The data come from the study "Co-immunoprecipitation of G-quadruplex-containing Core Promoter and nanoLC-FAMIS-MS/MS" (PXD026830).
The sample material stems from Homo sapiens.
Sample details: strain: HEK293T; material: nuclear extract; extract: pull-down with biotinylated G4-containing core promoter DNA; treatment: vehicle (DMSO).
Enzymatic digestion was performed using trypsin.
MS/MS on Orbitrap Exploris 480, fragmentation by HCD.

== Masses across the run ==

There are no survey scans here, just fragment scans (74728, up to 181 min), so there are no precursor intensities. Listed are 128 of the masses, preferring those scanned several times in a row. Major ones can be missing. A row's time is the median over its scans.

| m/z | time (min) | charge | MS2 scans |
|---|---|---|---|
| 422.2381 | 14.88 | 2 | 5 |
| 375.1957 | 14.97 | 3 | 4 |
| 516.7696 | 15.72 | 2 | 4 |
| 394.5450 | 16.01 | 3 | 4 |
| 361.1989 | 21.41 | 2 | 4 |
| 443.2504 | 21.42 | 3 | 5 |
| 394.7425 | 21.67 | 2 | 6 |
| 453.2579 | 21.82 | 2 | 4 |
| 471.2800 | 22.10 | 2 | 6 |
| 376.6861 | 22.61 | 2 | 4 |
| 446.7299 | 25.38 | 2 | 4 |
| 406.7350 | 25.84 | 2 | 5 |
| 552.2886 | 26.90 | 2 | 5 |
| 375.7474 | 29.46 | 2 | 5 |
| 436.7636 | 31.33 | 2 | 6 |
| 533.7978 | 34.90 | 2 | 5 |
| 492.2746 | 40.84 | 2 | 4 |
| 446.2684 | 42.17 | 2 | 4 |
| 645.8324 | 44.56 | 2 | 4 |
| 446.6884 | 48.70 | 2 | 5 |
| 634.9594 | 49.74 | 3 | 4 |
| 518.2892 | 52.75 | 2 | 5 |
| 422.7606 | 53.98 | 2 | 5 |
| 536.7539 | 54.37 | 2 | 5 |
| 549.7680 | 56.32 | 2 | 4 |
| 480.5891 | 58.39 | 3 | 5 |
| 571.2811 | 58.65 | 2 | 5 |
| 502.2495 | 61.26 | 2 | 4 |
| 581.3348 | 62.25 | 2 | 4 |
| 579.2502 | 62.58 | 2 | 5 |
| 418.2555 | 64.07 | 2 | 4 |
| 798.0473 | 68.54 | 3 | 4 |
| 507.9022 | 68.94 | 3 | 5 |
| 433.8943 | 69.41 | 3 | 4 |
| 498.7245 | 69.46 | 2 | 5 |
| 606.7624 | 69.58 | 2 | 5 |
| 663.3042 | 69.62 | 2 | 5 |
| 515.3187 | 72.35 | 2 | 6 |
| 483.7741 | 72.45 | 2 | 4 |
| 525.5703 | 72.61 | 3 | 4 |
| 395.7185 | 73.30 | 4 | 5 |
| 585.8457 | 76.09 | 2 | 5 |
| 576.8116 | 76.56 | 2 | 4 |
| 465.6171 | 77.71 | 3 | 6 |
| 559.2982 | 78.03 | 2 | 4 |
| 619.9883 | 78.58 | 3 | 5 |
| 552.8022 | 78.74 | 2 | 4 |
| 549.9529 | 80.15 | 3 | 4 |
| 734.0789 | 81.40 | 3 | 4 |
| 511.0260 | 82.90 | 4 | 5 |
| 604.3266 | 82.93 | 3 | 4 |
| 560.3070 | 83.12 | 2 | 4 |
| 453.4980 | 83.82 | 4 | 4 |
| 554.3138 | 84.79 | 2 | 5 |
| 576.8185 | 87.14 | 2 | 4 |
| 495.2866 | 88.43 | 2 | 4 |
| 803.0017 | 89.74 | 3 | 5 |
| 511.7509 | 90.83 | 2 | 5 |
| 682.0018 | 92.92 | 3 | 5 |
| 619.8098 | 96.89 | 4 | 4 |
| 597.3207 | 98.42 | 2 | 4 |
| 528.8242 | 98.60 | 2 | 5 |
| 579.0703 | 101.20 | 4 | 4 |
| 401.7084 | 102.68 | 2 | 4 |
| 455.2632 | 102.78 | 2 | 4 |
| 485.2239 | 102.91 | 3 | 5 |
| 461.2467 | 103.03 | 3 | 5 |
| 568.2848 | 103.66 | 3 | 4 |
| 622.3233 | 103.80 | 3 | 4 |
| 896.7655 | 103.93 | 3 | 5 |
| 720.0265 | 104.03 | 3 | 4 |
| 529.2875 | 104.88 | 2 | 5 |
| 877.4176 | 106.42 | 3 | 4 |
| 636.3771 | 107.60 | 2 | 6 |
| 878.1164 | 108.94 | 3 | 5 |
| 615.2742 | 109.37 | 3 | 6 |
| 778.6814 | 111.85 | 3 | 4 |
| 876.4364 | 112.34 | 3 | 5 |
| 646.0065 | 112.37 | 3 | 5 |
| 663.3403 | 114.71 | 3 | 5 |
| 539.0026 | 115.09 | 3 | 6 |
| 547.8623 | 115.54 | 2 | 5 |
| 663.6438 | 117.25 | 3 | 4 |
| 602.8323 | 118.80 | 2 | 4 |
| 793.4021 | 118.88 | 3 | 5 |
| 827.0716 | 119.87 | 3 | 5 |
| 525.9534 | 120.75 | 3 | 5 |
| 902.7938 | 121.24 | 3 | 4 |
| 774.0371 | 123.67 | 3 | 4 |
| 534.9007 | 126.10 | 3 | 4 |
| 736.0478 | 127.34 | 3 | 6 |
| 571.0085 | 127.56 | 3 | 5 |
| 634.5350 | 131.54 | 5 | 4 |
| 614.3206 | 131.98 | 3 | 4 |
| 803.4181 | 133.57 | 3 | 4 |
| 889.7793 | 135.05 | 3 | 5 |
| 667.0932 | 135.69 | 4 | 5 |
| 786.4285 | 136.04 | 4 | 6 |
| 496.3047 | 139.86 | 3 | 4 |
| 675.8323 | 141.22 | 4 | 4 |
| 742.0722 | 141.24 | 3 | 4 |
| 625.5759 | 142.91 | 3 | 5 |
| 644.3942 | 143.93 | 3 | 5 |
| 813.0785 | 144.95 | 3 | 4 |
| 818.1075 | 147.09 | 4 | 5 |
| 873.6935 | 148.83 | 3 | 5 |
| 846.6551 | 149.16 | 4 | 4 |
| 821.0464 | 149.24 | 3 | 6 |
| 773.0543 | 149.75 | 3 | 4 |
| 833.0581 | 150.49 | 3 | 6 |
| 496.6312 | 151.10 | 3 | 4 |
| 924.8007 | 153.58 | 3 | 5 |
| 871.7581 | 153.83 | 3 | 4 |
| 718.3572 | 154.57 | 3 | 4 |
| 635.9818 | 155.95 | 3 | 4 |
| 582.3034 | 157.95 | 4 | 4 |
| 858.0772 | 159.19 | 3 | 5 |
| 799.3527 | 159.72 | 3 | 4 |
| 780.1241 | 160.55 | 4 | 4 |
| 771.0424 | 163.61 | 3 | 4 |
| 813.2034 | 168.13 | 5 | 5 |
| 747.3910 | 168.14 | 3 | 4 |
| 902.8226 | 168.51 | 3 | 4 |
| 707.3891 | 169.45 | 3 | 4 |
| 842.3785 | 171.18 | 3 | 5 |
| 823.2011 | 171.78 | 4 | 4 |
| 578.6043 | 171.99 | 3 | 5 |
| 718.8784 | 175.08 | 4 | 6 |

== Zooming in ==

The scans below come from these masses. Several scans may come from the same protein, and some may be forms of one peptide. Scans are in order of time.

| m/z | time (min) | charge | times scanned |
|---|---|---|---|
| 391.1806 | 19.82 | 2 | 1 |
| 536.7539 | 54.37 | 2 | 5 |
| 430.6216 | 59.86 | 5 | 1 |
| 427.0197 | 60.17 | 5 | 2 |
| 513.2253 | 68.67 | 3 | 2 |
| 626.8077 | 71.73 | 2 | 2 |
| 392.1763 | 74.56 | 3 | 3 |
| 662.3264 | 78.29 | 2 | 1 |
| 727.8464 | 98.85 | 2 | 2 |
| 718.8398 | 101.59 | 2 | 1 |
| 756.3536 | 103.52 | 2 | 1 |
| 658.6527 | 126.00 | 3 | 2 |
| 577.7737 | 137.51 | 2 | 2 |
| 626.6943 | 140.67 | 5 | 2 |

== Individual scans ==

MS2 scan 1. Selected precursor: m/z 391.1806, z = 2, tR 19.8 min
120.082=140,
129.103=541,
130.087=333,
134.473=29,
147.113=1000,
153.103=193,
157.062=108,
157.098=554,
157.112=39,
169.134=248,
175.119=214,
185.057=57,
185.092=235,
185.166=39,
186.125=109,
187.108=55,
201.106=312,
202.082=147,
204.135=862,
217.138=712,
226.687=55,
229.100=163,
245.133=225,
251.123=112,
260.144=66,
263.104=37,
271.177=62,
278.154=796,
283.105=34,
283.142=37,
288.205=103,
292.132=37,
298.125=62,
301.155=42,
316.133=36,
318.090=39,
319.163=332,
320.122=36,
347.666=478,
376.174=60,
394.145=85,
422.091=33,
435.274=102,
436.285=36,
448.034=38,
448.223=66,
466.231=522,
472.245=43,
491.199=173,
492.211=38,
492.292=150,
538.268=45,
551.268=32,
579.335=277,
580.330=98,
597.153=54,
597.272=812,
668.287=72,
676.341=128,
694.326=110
Annotated peaks:
147.11,y1 +K
204.14,y2 +G
319.16,y3 +D
466.23,y4 +F
597.27,y5 +M
694.33,y6 +P
347.67,y6(2+)
185.09,b2 +SP
316.13,b3 +M
129.10,y1-H2O
130.09,y1-NH3
186.13,y2-H2O
187.11,y2-NH3
301.16,y3-H2O
448.22,y4-H2O
298.13,b3-H2O
157.10,a2
201.11,PM-CO internal
229.10,PM internal
263.10,FD internal
394.15,MFD internal
491.20,PMFD internal
120.08,immonium F
Best match: SPMFDGK
Est. probability: 99%
Protein: Poly [ADP-ribose] polymerase 1 (PARP1, P09874)

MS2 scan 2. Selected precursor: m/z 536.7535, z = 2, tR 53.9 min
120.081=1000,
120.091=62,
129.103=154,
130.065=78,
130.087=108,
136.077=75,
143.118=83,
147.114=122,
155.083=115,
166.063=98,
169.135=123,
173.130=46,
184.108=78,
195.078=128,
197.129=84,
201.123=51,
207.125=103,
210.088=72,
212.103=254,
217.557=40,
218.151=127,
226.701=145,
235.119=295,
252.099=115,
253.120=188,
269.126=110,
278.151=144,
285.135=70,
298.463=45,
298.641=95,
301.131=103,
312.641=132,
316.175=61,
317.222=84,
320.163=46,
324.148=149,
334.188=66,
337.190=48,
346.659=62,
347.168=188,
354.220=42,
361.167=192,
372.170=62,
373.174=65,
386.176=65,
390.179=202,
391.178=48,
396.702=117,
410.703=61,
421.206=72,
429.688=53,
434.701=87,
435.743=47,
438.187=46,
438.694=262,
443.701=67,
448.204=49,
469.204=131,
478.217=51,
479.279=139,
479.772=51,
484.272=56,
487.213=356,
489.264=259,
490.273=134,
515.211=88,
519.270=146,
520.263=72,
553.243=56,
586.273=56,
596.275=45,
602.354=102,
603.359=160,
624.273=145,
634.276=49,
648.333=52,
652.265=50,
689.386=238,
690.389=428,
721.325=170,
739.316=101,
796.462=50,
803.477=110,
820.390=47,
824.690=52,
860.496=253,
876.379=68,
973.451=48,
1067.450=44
Annotated peaks:
253.12,y2 +FS
390.18,y3 +H
553.24,y4 +Y
739.32,y5 +W
876.38,y6 +H
438.69,y6(2+)
487.21,y7(2+) +P
197.13,b2 +VP
334.19,b3 +H
520.26,b4 +W
820.39,b6 +YH
410.70,b6(2+)
372.17,y3-H2O
429.69,y6-H2O(2+)
478.22,y7-H2O(2+)
316.18,b3-H2O
169.14,a2
624.27,HWYH internal
634.28,WYHF internal
721.33,PHWYH internal
120.08,immonium F
136.08,immonium Y
Best match: VPHWYHFS
Est. probability: 99%
Protein: Poly [ADP-ribose] polymerase 1 (PARP1, P09874)

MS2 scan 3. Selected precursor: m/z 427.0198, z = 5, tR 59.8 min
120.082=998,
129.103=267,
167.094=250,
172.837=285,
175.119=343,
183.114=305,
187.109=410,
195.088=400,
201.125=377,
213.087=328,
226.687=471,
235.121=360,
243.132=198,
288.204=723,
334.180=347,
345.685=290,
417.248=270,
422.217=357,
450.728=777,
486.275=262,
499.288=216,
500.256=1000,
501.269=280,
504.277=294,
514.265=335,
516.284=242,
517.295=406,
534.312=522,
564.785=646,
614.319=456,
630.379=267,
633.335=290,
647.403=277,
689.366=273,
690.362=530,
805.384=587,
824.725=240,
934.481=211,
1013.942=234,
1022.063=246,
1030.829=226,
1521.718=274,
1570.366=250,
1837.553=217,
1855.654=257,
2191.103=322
Annotated peaks:
175.12,y1 +R
288.20,y2 +L
417.25,y3 +E
486.28,y4 +S(-18.01)
633.34,y5 +F
690.36,y6 +G
345.69,y6(2+)
805.38,y7 +D
500.26,b9(2+)
614.32,b11(2+) +VE
235.12,y4-NH3(2+)
129.10,a2
120.08,immonium F
Best match: VGHSIRHPDVEVDGFS(-18.01)ELR
Est. probability: 80%
Protein: Poly [ADP-ribose] polymerase 1 (PARP1, P09874), if the peptide is right

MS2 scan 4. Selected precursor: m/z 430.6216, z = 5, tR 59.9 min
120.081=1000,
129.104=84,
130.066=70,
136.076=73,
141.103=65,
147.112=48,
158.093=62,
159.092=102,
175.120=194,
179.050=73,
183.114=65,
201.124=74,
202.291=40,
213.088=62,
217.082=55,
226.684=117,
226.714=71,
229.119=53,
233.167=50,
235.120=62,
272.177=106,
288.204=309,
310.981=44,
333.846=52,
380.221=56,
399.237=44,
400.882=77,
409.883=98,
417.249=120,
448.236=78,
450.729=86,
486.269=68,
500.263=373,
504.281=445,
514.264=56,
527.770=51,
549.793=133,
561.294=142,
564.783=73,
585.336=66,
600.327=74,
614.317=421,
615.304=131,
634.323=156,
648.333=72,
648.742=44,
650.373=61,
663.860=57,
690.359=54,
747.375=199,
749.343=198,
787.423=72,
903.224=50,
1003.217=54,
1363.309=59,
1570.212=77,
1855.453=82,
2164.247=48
Annotated peaks:
175.12,y1 +R
288.20,y2 +L
417.25,y3 +E
504.28,y4 +S
650.37,b6
787.42,b7 +H
500.26,b9(2+) +PD
333.85,b9(3+)
549.79,b10(2+) +V
614.32,b11(2+) +E
409.88,b11(3+)
663.86,b12(2+) +V
158.09,y1-NH3
399.24,y3-H2O
486.27,y4-H2O
634.32,y5-NH3
690.36,y6-H2O
129.10,a2
183.11,SI-H2O internal
201.12,SI internal
213.09,PD internal
217.08,SE internal
229.12,VE internal
235.12,HP internal
120.08,immonium F
Best match: VGHSIRHPDVEVDGFSELR
Est. probability: 99%
Protein: Poly [ADP-ribose] polymerase 1 (PARP1, P09874)

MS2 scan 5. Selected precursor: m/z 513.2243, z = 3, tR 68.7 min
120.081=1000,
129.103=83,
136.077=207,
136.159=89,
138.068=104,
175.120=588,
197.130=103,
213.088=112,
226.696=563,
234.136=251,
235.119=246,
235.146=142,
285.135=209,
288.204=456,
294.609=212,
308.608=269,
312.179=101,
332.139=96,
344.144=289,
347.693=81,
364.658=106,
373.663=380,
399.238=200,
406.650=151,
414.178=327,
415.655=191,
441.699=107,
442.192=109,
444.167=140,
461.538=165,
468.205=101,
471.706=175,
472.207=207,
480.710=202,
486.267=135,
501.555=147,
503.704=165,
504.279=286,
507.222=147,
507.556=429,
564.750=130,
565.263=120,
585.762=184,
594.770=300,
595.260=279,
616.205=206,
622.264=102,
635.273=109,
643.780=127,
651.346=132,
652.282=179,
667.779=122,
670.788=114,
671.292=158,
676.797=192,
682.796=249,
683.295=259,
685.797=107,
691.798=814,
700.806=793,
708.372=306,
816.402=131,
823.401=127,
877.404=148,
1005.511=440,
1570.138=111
Compared with scan 4, the neutral mass is about 611.42 Da lighter. The peaks in common include scan 4's y1, y2 and y4. Shifted by that mass, divided by the ion's charge: that scan's b11(2+) to 308.61 (b5(2+) here).
Annotated peaks:
175.12,y1 +R
288.20,y2 +L
504.28,y4 +SE
651.35,y5 +F
708.37,y6 +G
823.40,y7 +D
594.77,y10(2+) +VE(+37.95)V
652.28,y11(2+) +D
700.81,y12(2+) +P
235.12,b2 +HP
616.21,b5 +DVE(+37.95)
308.61,b5(2+)
415.66,b7(2+) +VD
444.17,b8(2+) +G
399.24,y3-H2O
486.27,y4-H2O
585.76,y10-H2O(2+)
691.80,y12-H2O(2+)
332.14,b3-H2O
406.65,b7-H2O(2+)
507.22,precursor-H2O(3+)
507.56,precursor-NH3(3+)
213.09,PD internal
120.08,immonium F
Best match: HPDVEVDGFSELR, carrying a calcium ion in place of two protons (+37.947 Da) at an undetermined site
Est. probability: 90%
Protein: Poly [ADP-ribose] polymerase 1 (PARP1, P09874)

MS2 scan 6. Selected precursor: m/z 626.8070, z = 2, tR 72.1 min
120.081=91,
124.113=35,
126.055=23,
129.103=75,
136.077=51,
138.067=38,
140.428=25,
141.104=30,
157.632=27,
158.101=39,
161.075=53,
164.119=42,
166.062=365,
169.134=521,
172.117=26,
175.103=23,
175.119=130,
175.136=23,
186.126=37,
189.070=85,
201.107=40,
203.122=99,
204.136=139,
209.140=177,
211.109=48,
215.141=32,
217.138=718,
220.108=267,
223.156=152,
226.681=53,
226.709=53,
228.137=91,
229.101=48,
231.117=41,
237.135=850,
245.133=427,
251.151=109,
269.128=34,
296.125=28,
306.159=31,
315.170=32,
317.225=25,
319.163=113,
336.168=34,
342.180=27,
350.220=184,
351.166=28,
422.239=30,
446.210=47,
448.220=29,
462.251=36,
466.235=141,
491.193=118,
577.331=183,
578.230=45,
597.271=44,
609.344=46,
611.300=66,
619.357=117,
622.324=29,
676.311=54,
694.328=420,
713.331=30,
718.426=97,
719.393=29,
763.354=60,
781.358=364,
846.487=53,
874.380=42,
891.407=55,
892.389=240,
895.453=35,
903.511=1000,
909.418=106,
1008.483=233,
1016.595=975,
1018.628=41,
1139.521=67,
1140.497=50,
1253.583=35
Against scan 1, the neutral mass is about 471.25 Da heavier. Recurring here: that scan's y2, y3, y4, y5 and y6.
Annotated peaks:
204.14,y2 +GK
319.16,y3 +D
466.24,y4 +F
597.27,y5 +M
694.33,y6 +P
781.36,y7 +S
909.42,y8 +Q
1008.48,y9 +V
1139.52,y10 +M
245.13,b2 +IM
129.10,y1-H2O
186.13,y2-H2O
448.22,y4-H2O
676.31,y6-H2O
763.35,y7-H2O
891.41,y8-H2O
892.39,y8-NH3
446.21,y8-H2O(2+)
217.14,a2
315.17,VQS internal
120.08,immonium F
Best match: IMVQSPMFDGK
Est. probability: 99%
Protein: Poly [ADP-ribose] polymerase 1 (PARP1, P09874)

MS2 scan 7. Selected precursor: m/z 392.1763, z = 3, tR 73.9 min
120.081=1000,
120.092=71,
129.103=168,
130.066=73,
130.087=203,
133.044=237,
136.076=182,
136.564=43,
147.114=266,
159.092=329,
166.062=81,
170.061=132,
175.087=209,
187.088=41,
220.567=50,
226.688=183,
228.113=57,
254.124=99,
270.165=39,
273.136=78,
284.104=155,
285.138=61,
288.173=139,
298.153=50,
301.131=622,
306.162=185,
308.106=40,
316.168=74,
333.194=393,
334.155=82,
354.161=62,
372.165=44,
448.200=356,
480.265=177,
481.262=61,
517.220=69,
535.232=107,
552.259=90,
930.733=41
Annotated peaks:
147.11,y1 +K
333.19,y2 +W
480.27,y3 +F
301.13,b2 +YH
448.20,b3 +F
535.23,b4 +S
129.10,y1-H2O
130.09,y1-NH3
316.17,y2-NH3
517.22,b4-H2O
273.14,a2
285.14,HF internal
306.16,FW-CO internal
308.11,C(+57.02)F internal
334.16,FW internal
372.17,HFS internal
120.08,immonium F
133.04,immonium C(cam)
136.08,immonium Y
159.09,immonium W
Best match: YHFSC(+57.02)FWK
Est. probability: 99%
Protein: Poly [ADP-ribose] polymerase 1 (PARP1, P09874)

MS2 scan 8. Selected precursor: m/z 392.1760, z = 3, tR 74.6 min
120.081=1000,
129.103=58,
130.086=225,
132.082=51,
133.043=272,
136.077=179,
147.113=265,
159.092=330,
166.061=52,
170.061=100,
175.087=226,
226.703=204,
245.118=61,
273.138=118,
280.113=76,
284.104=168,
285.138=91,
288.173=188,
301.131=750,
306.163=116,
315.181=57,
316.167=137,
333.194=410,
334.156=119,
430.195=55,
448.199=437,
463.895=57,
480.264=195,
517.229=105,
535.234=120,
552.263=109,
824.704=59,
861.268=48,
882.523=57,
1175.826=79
The same precursor as scan 7. Shared peaks include that scan's b2, b3, b4, y1, y2 and y3.
Annotated peaks:
147.11,y1 +K
333.19,y2 +W
480.26,y3 +F
301.13,b2 +YH
448.20,b3 +F
535.23,b4 +S
129.10,y1-H2O
130.09,y1-NH3
315.18,y2-H2O
316.17,y2-NH3
273.14,a2
285.14,HF internal
306.16,FW-CO internal
334.16,FW internal
120.08,immonium F
133.04,immonium C(cam)
136.08,immonium Y
159.09,immonium W
Best match: YHFSC(+57.02)FWK
Est. probability: 99%
Protein: Poly [ADP-ribose] polymerase 1 (PARP1, P09874)

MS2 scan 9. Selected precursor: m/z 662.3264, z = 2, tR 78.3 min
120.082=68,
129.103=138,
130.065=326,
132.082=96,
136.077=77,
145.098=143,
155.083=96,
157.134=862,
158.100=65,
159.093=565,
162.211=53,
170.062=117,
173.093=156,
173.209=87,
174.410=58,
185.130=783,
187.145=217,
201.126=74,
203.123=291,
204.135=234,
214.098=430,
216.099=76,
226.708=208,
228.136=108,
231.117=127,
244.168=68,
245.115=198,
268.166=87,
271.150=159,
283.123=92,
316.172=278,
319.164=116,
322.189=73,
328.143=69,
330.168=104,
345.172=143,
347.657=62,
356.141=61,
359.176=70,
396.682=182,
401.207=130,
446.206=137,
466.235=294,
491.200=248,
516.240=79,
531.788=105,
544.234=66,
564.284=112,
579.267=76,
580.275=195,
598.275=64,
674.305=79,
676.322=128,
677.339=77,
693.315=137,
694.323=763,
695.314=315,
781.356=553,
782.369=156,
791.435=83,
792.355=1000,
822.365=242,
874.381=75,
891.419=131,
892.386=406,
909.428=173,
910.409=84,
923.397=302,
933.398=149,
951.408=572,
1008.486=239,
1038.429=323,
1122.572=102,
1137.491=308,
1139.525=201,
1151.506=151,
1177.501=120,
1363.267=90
Relative to scan 6, this peptide measures about 71.04 Da heavier. Recurring here: that scan's y2, y3, y4, y6, y7, y8, y9 and y10. Moved by the same mass: that scan's b2 to 316.17 (b3 here).
Annotated peaks:
204.14,y2 +GK
319.16,y3 +D
466.24,y4 +F
694.32,y6 +PM
781.36,y7 +S
909.43,y8 +Q
1008.49,y9 +V
1139.53,y10 +M
185.13,b2 +AI
316.17,b3 +M
129.10,y1-H2O
579.27,y5-H2O
676.32,y6-H2O
891.42,y8-H2O
892.39,y8-NH3
446.21,y8-H2O(2+)
157.13,a2
359.18,MVQ internal
491.20,PMFD internal
120.08,immonium F
Best match: AIMVQSPMFDGK
Est. probability: 99%
Protein: Poly [ADP-ribose] polymerase 1 (PARP1, P09874)

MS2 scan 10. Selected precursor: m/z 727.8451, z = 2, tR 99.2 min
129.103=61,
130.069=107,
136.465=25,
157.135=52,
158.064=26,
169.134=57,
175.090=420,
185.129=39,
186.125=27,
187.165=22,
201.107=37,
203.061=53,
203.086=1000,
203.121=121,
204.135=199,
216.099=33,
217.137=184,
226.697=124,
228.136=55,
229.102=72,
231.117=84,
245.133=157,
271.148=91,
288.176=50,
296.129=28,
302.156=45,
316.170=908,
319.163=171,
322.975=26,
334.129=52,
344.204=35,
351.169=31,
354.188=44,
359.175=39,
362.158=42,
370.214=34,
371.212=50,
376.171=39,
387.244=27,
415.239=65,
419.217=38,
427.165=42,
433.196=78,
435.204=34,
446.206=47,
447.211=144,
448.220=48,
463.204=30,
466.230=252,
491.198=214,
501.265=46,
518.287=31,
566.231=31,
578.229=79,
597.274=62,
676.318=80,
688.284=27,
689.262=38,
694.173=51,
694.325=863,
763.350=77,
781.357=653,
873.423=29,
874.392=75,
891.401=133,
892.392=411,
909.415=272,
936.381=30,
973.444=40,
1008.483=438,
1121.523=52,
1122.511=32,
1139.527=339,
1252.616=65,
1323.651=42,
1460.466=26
Relative to scan 9, this peptide measures about 131.04 Da heavier. Recurring here: scan 9's y2, y3, y4, y6, y7, y8, y9 and y10. Shifted by that mass: that scan's b2 to 316.17 (b3 here), b3 to 447.21 (b4 here).
Annotated peaks:
204.14,y2 +GK
319.16,y3 +D
466.23,y4 +F
597.27,y5 +M
694.33,y6 +P
781.36,y7 +S
909.42,y8 +Q
1008.48,y9 +V
1139.53,y10 +M
1252.62,y11 +I
1323.65,y12 +A
203.09,b2 +MA
316.17,b3 +I
447.21,b4 +M
129.10,y1-H2O
186.13,y2-H2O
448.22,y4-H2O
676.32,y6-H2O
763.35,y7-H2O
891.40,y8-H2O
892.39,y8-NH3
446.21,y8-H2O(2+)
1121.52,y10-H2O
175.09,a2
288.18,a3
419.22,a4
157.14,AI-CO internal
185.13,AI internal
201.11,PM-CO internal
203.12,MV-CO internal
216.10,QS internal
217.14,IM-CO internal
228.14,VQ internal
229.10,PM internal
231.12,MV internal
245.13,IM internal
344.20,IMV internal
359.18,MVQ internal
376.17,PMF internal
415.24,AIMV internal
463.20,SPMF internal
491.20,PMFD internal
Best match: MAIMVQSPMFDGK
Est. probability: 99%
Protein: Poly [ADP-ribose] polymerase 1 (PARP1, P09874)

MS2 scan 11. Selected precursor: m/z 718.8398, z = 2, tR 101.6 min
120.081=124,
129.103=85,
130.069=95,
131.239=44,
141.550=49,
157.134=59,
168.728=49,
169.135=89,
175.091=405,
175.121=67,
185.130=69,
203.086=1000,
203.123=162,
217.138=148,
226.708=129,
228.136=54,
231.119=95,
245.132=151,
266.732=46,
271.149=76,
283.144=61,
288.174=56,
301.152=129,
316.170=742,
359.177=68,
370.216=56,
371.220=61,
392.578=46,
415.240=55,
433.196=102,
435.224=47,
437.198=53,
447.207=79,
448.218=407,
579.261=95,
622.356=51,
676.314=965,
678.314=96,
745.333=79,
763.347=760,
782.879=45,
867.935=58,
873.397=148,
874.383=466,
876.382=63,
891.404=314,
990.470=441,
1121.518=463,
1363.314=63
Relative to scan 10, this peptide measures about 18.01 Da lighter. The peaks in common include that scan's b2, b3 and b4. Shifted by that mass: scan 10's y3 to 301.15, y4 to 448.22, y5 to 579.26, y6 to 676.31, y7 to 763.35.
Annotated peaks:
301.15,y3 +D(-18.01)GK
448.22,y4 +F
579.26,y5 +M
676.31,y6 +P
763.35,y7 +S
891.40,y8 +Q
990.47,y9 +V
1121.52,y10 +M
203.09,b2 +MA
316.17,b3 +I
447.21,b4 +M
129.10,y1-H2O
283.14,y3-H2O
745.33,y7-H2O
873.40,y8-H2O
874.38,y8-NH3
437.20,y8-H2O(2+)
175.09,a2
288.17,a3
157.13,AI-CO internal
185.13,AI internal
203.12,MV-CO internal
217.14,IM-CO internal
228.14,VQ internal
231.12,MV internal
245.13,IM internal
359.18,MVQ internal
415.24,AIMV internal
120.08,immonium F
Best match: MAIMVQSPMFD(-18.01)GK
Est. probability: 85%
Protein: Poly [ADP-ribose] polymerase 1 (PARP1, P09874)

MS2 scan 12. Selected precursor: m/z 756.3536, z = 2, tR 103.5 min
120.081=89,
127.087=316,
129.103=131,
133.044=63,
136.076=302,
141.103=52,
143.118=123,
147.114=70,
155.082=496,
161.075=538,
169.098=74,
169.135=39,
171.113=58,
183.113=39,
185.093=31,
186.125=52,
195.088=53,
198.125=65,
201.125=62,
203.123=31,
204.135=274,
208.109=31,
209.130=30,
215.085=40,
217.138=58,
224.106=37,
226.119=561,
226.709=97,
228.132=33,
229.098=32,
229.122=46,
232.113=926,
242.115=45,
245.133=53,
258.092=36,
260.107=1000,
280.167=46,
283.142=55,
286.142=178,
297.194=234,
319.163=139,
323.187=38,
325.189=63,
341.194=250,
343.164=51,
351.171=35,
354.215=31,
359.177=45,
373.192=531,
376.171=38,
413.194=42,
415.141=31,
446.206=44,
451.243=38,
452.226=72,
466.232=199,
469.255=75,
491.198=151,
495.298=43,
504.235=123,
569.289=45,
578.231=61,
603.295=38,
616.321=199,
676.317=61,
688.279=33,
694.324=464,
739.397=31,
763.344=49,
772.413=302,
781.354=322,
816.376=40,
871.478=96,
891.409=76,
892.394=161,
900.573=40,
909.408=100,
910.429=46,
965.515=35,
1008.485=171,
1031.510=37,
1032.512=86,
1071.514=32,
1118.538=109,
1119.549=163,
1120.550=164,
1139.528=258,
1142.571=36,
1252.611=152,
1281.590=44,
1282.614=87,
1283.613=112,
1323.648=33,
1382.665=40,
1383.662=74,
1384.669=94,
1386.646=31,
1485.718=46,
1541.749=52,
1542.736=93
Against scan 10, the neutral mass is about 57.02 Da heavier. Shared peaks include scan 10's y4, y6, y7, y8, y9, y10, y11 and y12. Shifted by that mass: that scan's b2 to 260.11, b3 to 373.19, b4 to 504.24.
Annotated peaks:
147.11,y1 +K
204.14,y2 +G
319.16,y3 +D
466.23,y4 +F
694.32,y6 +PM
781.35,y7 +S
909.41,y8 +Q
1008.49,y9 +V
1139.53,y10 +M
1252.61,y11 +I
1323.65,y12 +A
260.11,b2 +(+57.02)-MA
373.19,b3 +I
504.24,b4 +M
603.30,b5 +V
129.10,y1-H2O
186.13,y2-H2O
676.32,y6-H2O
763.34,y7-H2O
891.41,y8-H2O
892.39,y8-NH3
446.21,y8-H2O(2+)
161.08,a1
232.11,a2
185.09,SP internal
217.14,IM-CO internal
245.13,IM internal
359.18,MVQ internal
376.17,PMF internal
491.20,PMFD internal
120.08,immonium F
Best match: (+57.02)-MAIMVQSPMFDGK
Est. probability: 85%
Protein: Poly [ADP-ribose] polymerase 1 (PARP1, P09874)

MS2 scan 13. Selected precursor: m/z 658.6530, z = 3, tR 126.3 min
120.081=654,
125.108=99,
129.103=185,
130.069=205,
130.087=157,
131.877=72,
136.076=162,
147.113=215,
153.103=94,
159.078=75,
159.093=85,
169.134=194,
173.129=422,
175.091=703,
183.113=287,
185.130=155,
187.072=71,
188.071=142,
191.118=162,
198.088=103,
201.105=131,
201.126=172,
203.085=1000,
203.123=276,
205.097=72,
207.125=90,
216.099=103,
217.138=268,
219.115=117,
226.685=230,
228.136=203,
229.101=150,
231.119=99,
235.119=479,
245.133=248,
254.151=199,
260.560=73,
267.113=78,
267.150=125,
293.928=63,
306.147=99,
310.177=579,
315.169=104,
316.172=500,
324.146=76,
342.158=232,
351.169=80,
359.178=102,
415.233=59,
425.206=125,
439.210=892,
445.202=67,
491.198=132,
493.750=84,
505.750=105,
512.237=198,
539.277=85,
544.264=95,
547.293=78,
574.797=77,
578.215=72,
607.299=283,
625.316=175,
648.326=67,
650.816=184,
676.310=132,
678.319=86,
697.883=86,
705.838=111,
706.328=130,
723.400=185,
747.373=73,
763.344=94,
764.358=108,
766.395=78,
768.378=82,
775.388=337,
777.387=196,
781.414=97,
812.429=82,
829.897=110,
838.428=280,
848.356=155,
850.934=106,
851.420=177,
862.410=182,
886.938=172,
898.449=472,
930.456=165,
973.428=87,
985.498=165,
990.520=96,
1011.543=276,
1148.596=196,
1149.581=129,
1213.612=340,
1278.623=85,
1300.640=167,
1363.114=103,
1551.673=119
Compared with scan 10, this peptide measures about 519.26 Da heavier. The peaks in common include scan 10's b2 and b3. Shifted by that mass: that scan's y2 to 723.40 (y6 here), y3 to 838.43 (y7 here), y4 to 985.50 (y8 here), y6 to 1213.61 (y10 here), y7 to 1300.64 (y11 here).
Annotated peaks:
205.10,y1 +W
342.16,y2 +H
439.21,y3 +P
723.40,y6 +GKV
838.43,y7 +D
985.50,y8 +F
1213.61,y10 +PM
607.30,y10(2+)
1300.64,y11 +S
650.82,y11(2+)
829.90,y14(2+) +MVQ
203.09,b2 +MA
316.17,b3 +I
768.38,b14(2+)
324.15,y2-H2O
705.84,y12-H2O(2+)
706.33,y12-NH3(2+)
175.09,a2
315.17,VQS internal
359.18,MVQ internal
491.20,PMFD internal
120.08,immonium F
159.09,immonium W
Best match: MAIMVQSPMFDGKVPHW
Est. probability: 99%
Protein: Poly [ADP-ribose] polymerase 1 (PARP1, P09874)

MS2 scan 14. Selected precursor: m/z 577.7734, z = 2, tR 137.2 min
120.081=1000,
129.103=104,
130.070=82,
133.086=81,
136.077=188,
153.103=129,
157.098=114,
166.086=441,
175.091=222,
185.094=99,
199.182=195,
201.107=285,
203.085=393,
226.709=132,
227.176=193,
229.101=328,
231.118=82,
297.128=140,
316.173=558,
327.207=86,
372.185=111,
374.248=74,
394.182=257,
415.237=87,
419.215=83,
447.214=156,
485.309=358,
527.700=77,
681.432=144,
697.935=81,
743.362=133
Relative to scan 10, the neutral mass is about 300.14 Da lighter. The peaks in common include that scan's b2, b3 and b4. Shifted by that mass: that scan's y4 to 166.09 (y1 here), y5 to 297.13 (y2 here), y6 to 394.18 (y3 here).
Annotated peaks:
166.09,y1 +F
297.13,y2 +M
394.18,y3 +P
203.09,b2 +MA
316.17,b3 +I
447.21,b4 +M
743.36,b7-H2O
175.09,a2
419.22,a4
157.10,SP-CO internal
185.09,SP internal
201.11,PM-CO internal
229.10,PM internal
231.12,MV internal
415.24,AIMV internal
120.08,immonium F
Best match: MAIMVQSPMF
Est. probability: 99%
Protein: Poly [ADP-ribose] polymerase 1 (PARP1, P09874)

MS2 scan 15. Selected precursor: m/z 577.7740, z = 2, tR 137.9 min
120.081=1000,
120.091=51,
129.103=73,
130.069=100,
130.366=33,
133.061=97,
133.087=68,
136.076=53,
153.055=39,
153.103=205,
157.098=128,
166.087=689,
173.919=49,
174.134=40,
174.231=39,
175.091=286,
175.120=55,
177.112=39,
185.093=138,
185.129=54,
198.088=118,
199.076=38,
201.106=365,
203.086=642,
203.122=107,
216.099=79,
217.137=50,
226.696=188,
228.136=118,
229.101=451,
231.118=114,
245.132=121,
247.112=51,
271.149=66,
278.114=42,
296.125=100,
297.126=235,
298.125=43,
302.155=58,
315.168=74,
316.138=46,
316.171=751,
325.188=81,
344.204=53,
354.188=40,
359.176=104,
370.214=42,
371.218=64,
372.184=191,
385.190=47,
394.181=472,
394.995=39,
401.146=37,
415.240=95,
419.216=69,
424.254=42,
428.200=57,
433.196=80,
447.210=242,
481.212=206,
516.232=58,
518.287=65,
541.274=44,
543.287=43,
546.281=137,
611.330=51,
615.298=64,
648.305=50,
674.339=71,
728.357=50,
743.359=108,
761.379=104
The same precursor as scan 14. The peaks in common include scan 14's b2, b3, b4, y1, y2 and y3.
Annotated peaks:
166.09,y1 +F
297.13,y2 +M
394.18,y3 +P
481.21,y4 +S
203.09,b2 +MA
316.17,b3 +I
447.21,b4 +M
546.28,b5 +V
674.34,b6 +Q
761.38,b7 +S
743.36,b7-H2O
175.09,a2
419.22,a4
518.29,a5
157.10,SP-CO internal
185.09,SP internal
185.13,AI internal
198.09,QS-H2O internal
201.11,PM-CO internal
203.12,MV-CO internal
216.10,QS internal
217.14,IM-CO internal
228.14,VQ internal
229.10,PM internal
231.12,MV internal
245.13,IM internal
315.17,VQS internal
344.20,IMV internal
359.18,MVQ internal
415.24,AIMV internal
120.08,immonium F
Best match: MAIMVQSPMF
Est. probability: 99%
Protein: Poly [ADP-ribose] polymerase 1 (PARP1, P09874)

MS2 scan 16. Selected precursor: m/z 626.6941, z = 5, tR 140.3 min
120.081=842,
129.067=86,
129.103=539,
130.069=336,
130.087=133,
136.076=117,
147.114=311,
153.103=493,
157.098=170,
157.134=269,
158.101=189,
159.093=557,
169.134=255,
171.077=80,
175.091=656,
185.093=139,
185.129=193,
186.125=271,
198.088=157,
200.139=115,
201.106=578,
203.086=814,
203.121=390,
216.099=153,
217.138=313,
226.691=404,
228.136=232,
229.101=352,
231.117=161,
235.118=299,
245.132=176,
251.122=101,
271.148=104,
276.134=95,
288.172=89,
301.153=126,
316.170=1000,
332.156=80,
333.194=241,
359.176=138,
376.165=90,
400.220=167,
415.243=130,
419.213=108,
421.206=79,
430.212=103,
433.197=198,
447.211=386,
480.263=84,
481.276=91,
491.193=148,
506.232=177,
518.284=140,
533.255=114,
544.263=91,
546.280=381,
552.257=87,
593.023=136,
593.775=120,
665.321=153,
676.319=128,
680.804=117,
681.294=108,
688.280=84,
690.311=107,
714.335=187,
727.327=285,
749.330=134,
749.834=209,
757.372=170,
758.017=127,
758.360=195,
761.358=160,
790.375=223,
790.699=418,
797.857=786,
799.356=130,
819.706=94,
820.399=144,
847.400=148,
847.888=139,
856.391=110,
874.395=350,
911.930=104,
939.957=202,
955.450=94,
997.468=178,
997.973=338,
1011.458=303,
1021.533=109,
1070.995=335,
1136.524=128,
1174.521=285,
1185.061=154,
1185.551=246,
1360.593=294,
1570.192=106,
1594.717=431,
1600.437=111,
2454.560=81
Against scan 13, this peptide measures about 1155.50 Da heavier. Shared peaks include scan 13's b2 and b3. Moved by the same mass, divided by the ion's charge: scan 13's y1 to 1360.59 (y9 here), y3 to 1594.72 (y11 here), y10(2+) to 1185.06 (y18(2+) here).
Annotated peaks:
147.11,y1 +K
333.19,y2 +W
480.26,y3 +F
727.33,y5 +SC(+57.02)
874.40,y6 +F
1011.46,y7 +H
506.23,y7(2+)
1174.52,y8 +Y
1360.59,y9 +W
680.80,y9(2+)
749.33,y10(2+) +H
1594.72,y11 +P
797.86,y11(2+)
847.40,y12(2+) +V
939.96,y14(2+) +GK
997.47,y15(2+) +D
665.32,y15(3+)
1071.00,y16(2+) +F
714.34,y16(3+)
758.02,y17(3+) +M
1185.06,y18(2+) +P
790.38,y18(3+)
203.09,b2 +MA
316.17,b3 +I
447.21,b4 +M
546.28,b5 +V
1136.52,b10
129.10,y1-H2O
130.09,y1-NH3
856.39,y6-H2O
175.09,a2
288.17,a3
518.28,a5
157.10,SP-CO internal
157.13,AI-CO internal
185.09,SP internal
185.13,AI internal
186.13,GK internal
198.09,QS-H2O internal
200.14,VQ-CO internal
201.11,PM-CO internal
203.12,MV-CO internal
216.10,QS internal
217.14,IM-CO internal
228.14,VQ internal
229.10,PM internal
231.12,MV internal
235.12,PH internal
245.13,IM internal
301.15,DGK internal
359.18,MVQ internal
400.22,DGKV internal
415.24,AIMV internal
676.32,PMFDGK internal
120.08,immonium F
136.08,immonium Y
159.09,immonium W
749.83,y10(2+) isotope
997.97,y15(2+) isotope
Best match: MAIMVQSPMFDGKVPHWYHFSC(+57.02)FWK
Est. probability: 99%
Protein: Poly [ADP-ribose] polymerase 1 (PARP1, P09874)

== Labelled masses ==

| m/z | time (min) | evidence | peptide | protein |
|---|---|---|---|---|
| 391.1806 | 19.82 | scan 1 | SPMFDGK | PARP1 |
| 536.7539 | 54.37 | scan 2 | VPHWYHFS | PARP1 |
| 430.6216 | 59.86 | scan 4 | VGHSIRHPDVEVDGFSELR | PARP1 |
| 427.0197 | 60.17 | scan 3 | VGHSIRHPDVEVDGFS(-18.01)ELR (uncertain) | PARP1, if the peptide is right |
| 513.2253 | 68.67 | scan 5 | HPDVEVDGFSELR plus a calcium ion in place of two protons (+37.947 Da), site not determined | PARP1 |
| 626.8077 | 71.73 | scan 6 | IMVQSPMFDGK | PARP1 |
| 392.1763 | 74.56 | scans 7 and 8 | YHFSC(+57.02)FWK | PARP1 |
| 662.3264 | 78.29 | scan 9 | AIMVQSPMFDGK | PARP1 |
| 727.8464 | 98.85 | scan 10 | MAIMVQSPMFDGK | PARP1 |
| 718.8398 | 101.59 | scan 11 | MAIMVQSPMFD(-18.01)GK | PARP1 |
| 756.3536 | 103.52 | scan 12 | (+57.02)-MAIMVQSPMFDGK | PARP1 |
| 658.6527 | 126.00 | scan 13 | MAIMVQSPMFDGKVPHW | PARP1 |
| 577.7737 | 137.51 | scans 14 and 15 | MAIMVQSPMF | PARP1 |
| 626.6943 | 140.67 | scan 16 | MAIMVQSPMFDGKVPHWYHFSC(+57.02)FWK | PARP1 |

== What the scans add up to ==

- Scans 1, 2, 4, 5, 6, 7, 8, 9, 10, 11, 12, 13, 14, 15 and 16: 11 peptides of Poly [ADP-ribose] polymerase 1 (PARP1, P09874). These scans cover residues 35-78 of its 1014 residues. Scan 3 may belong here too.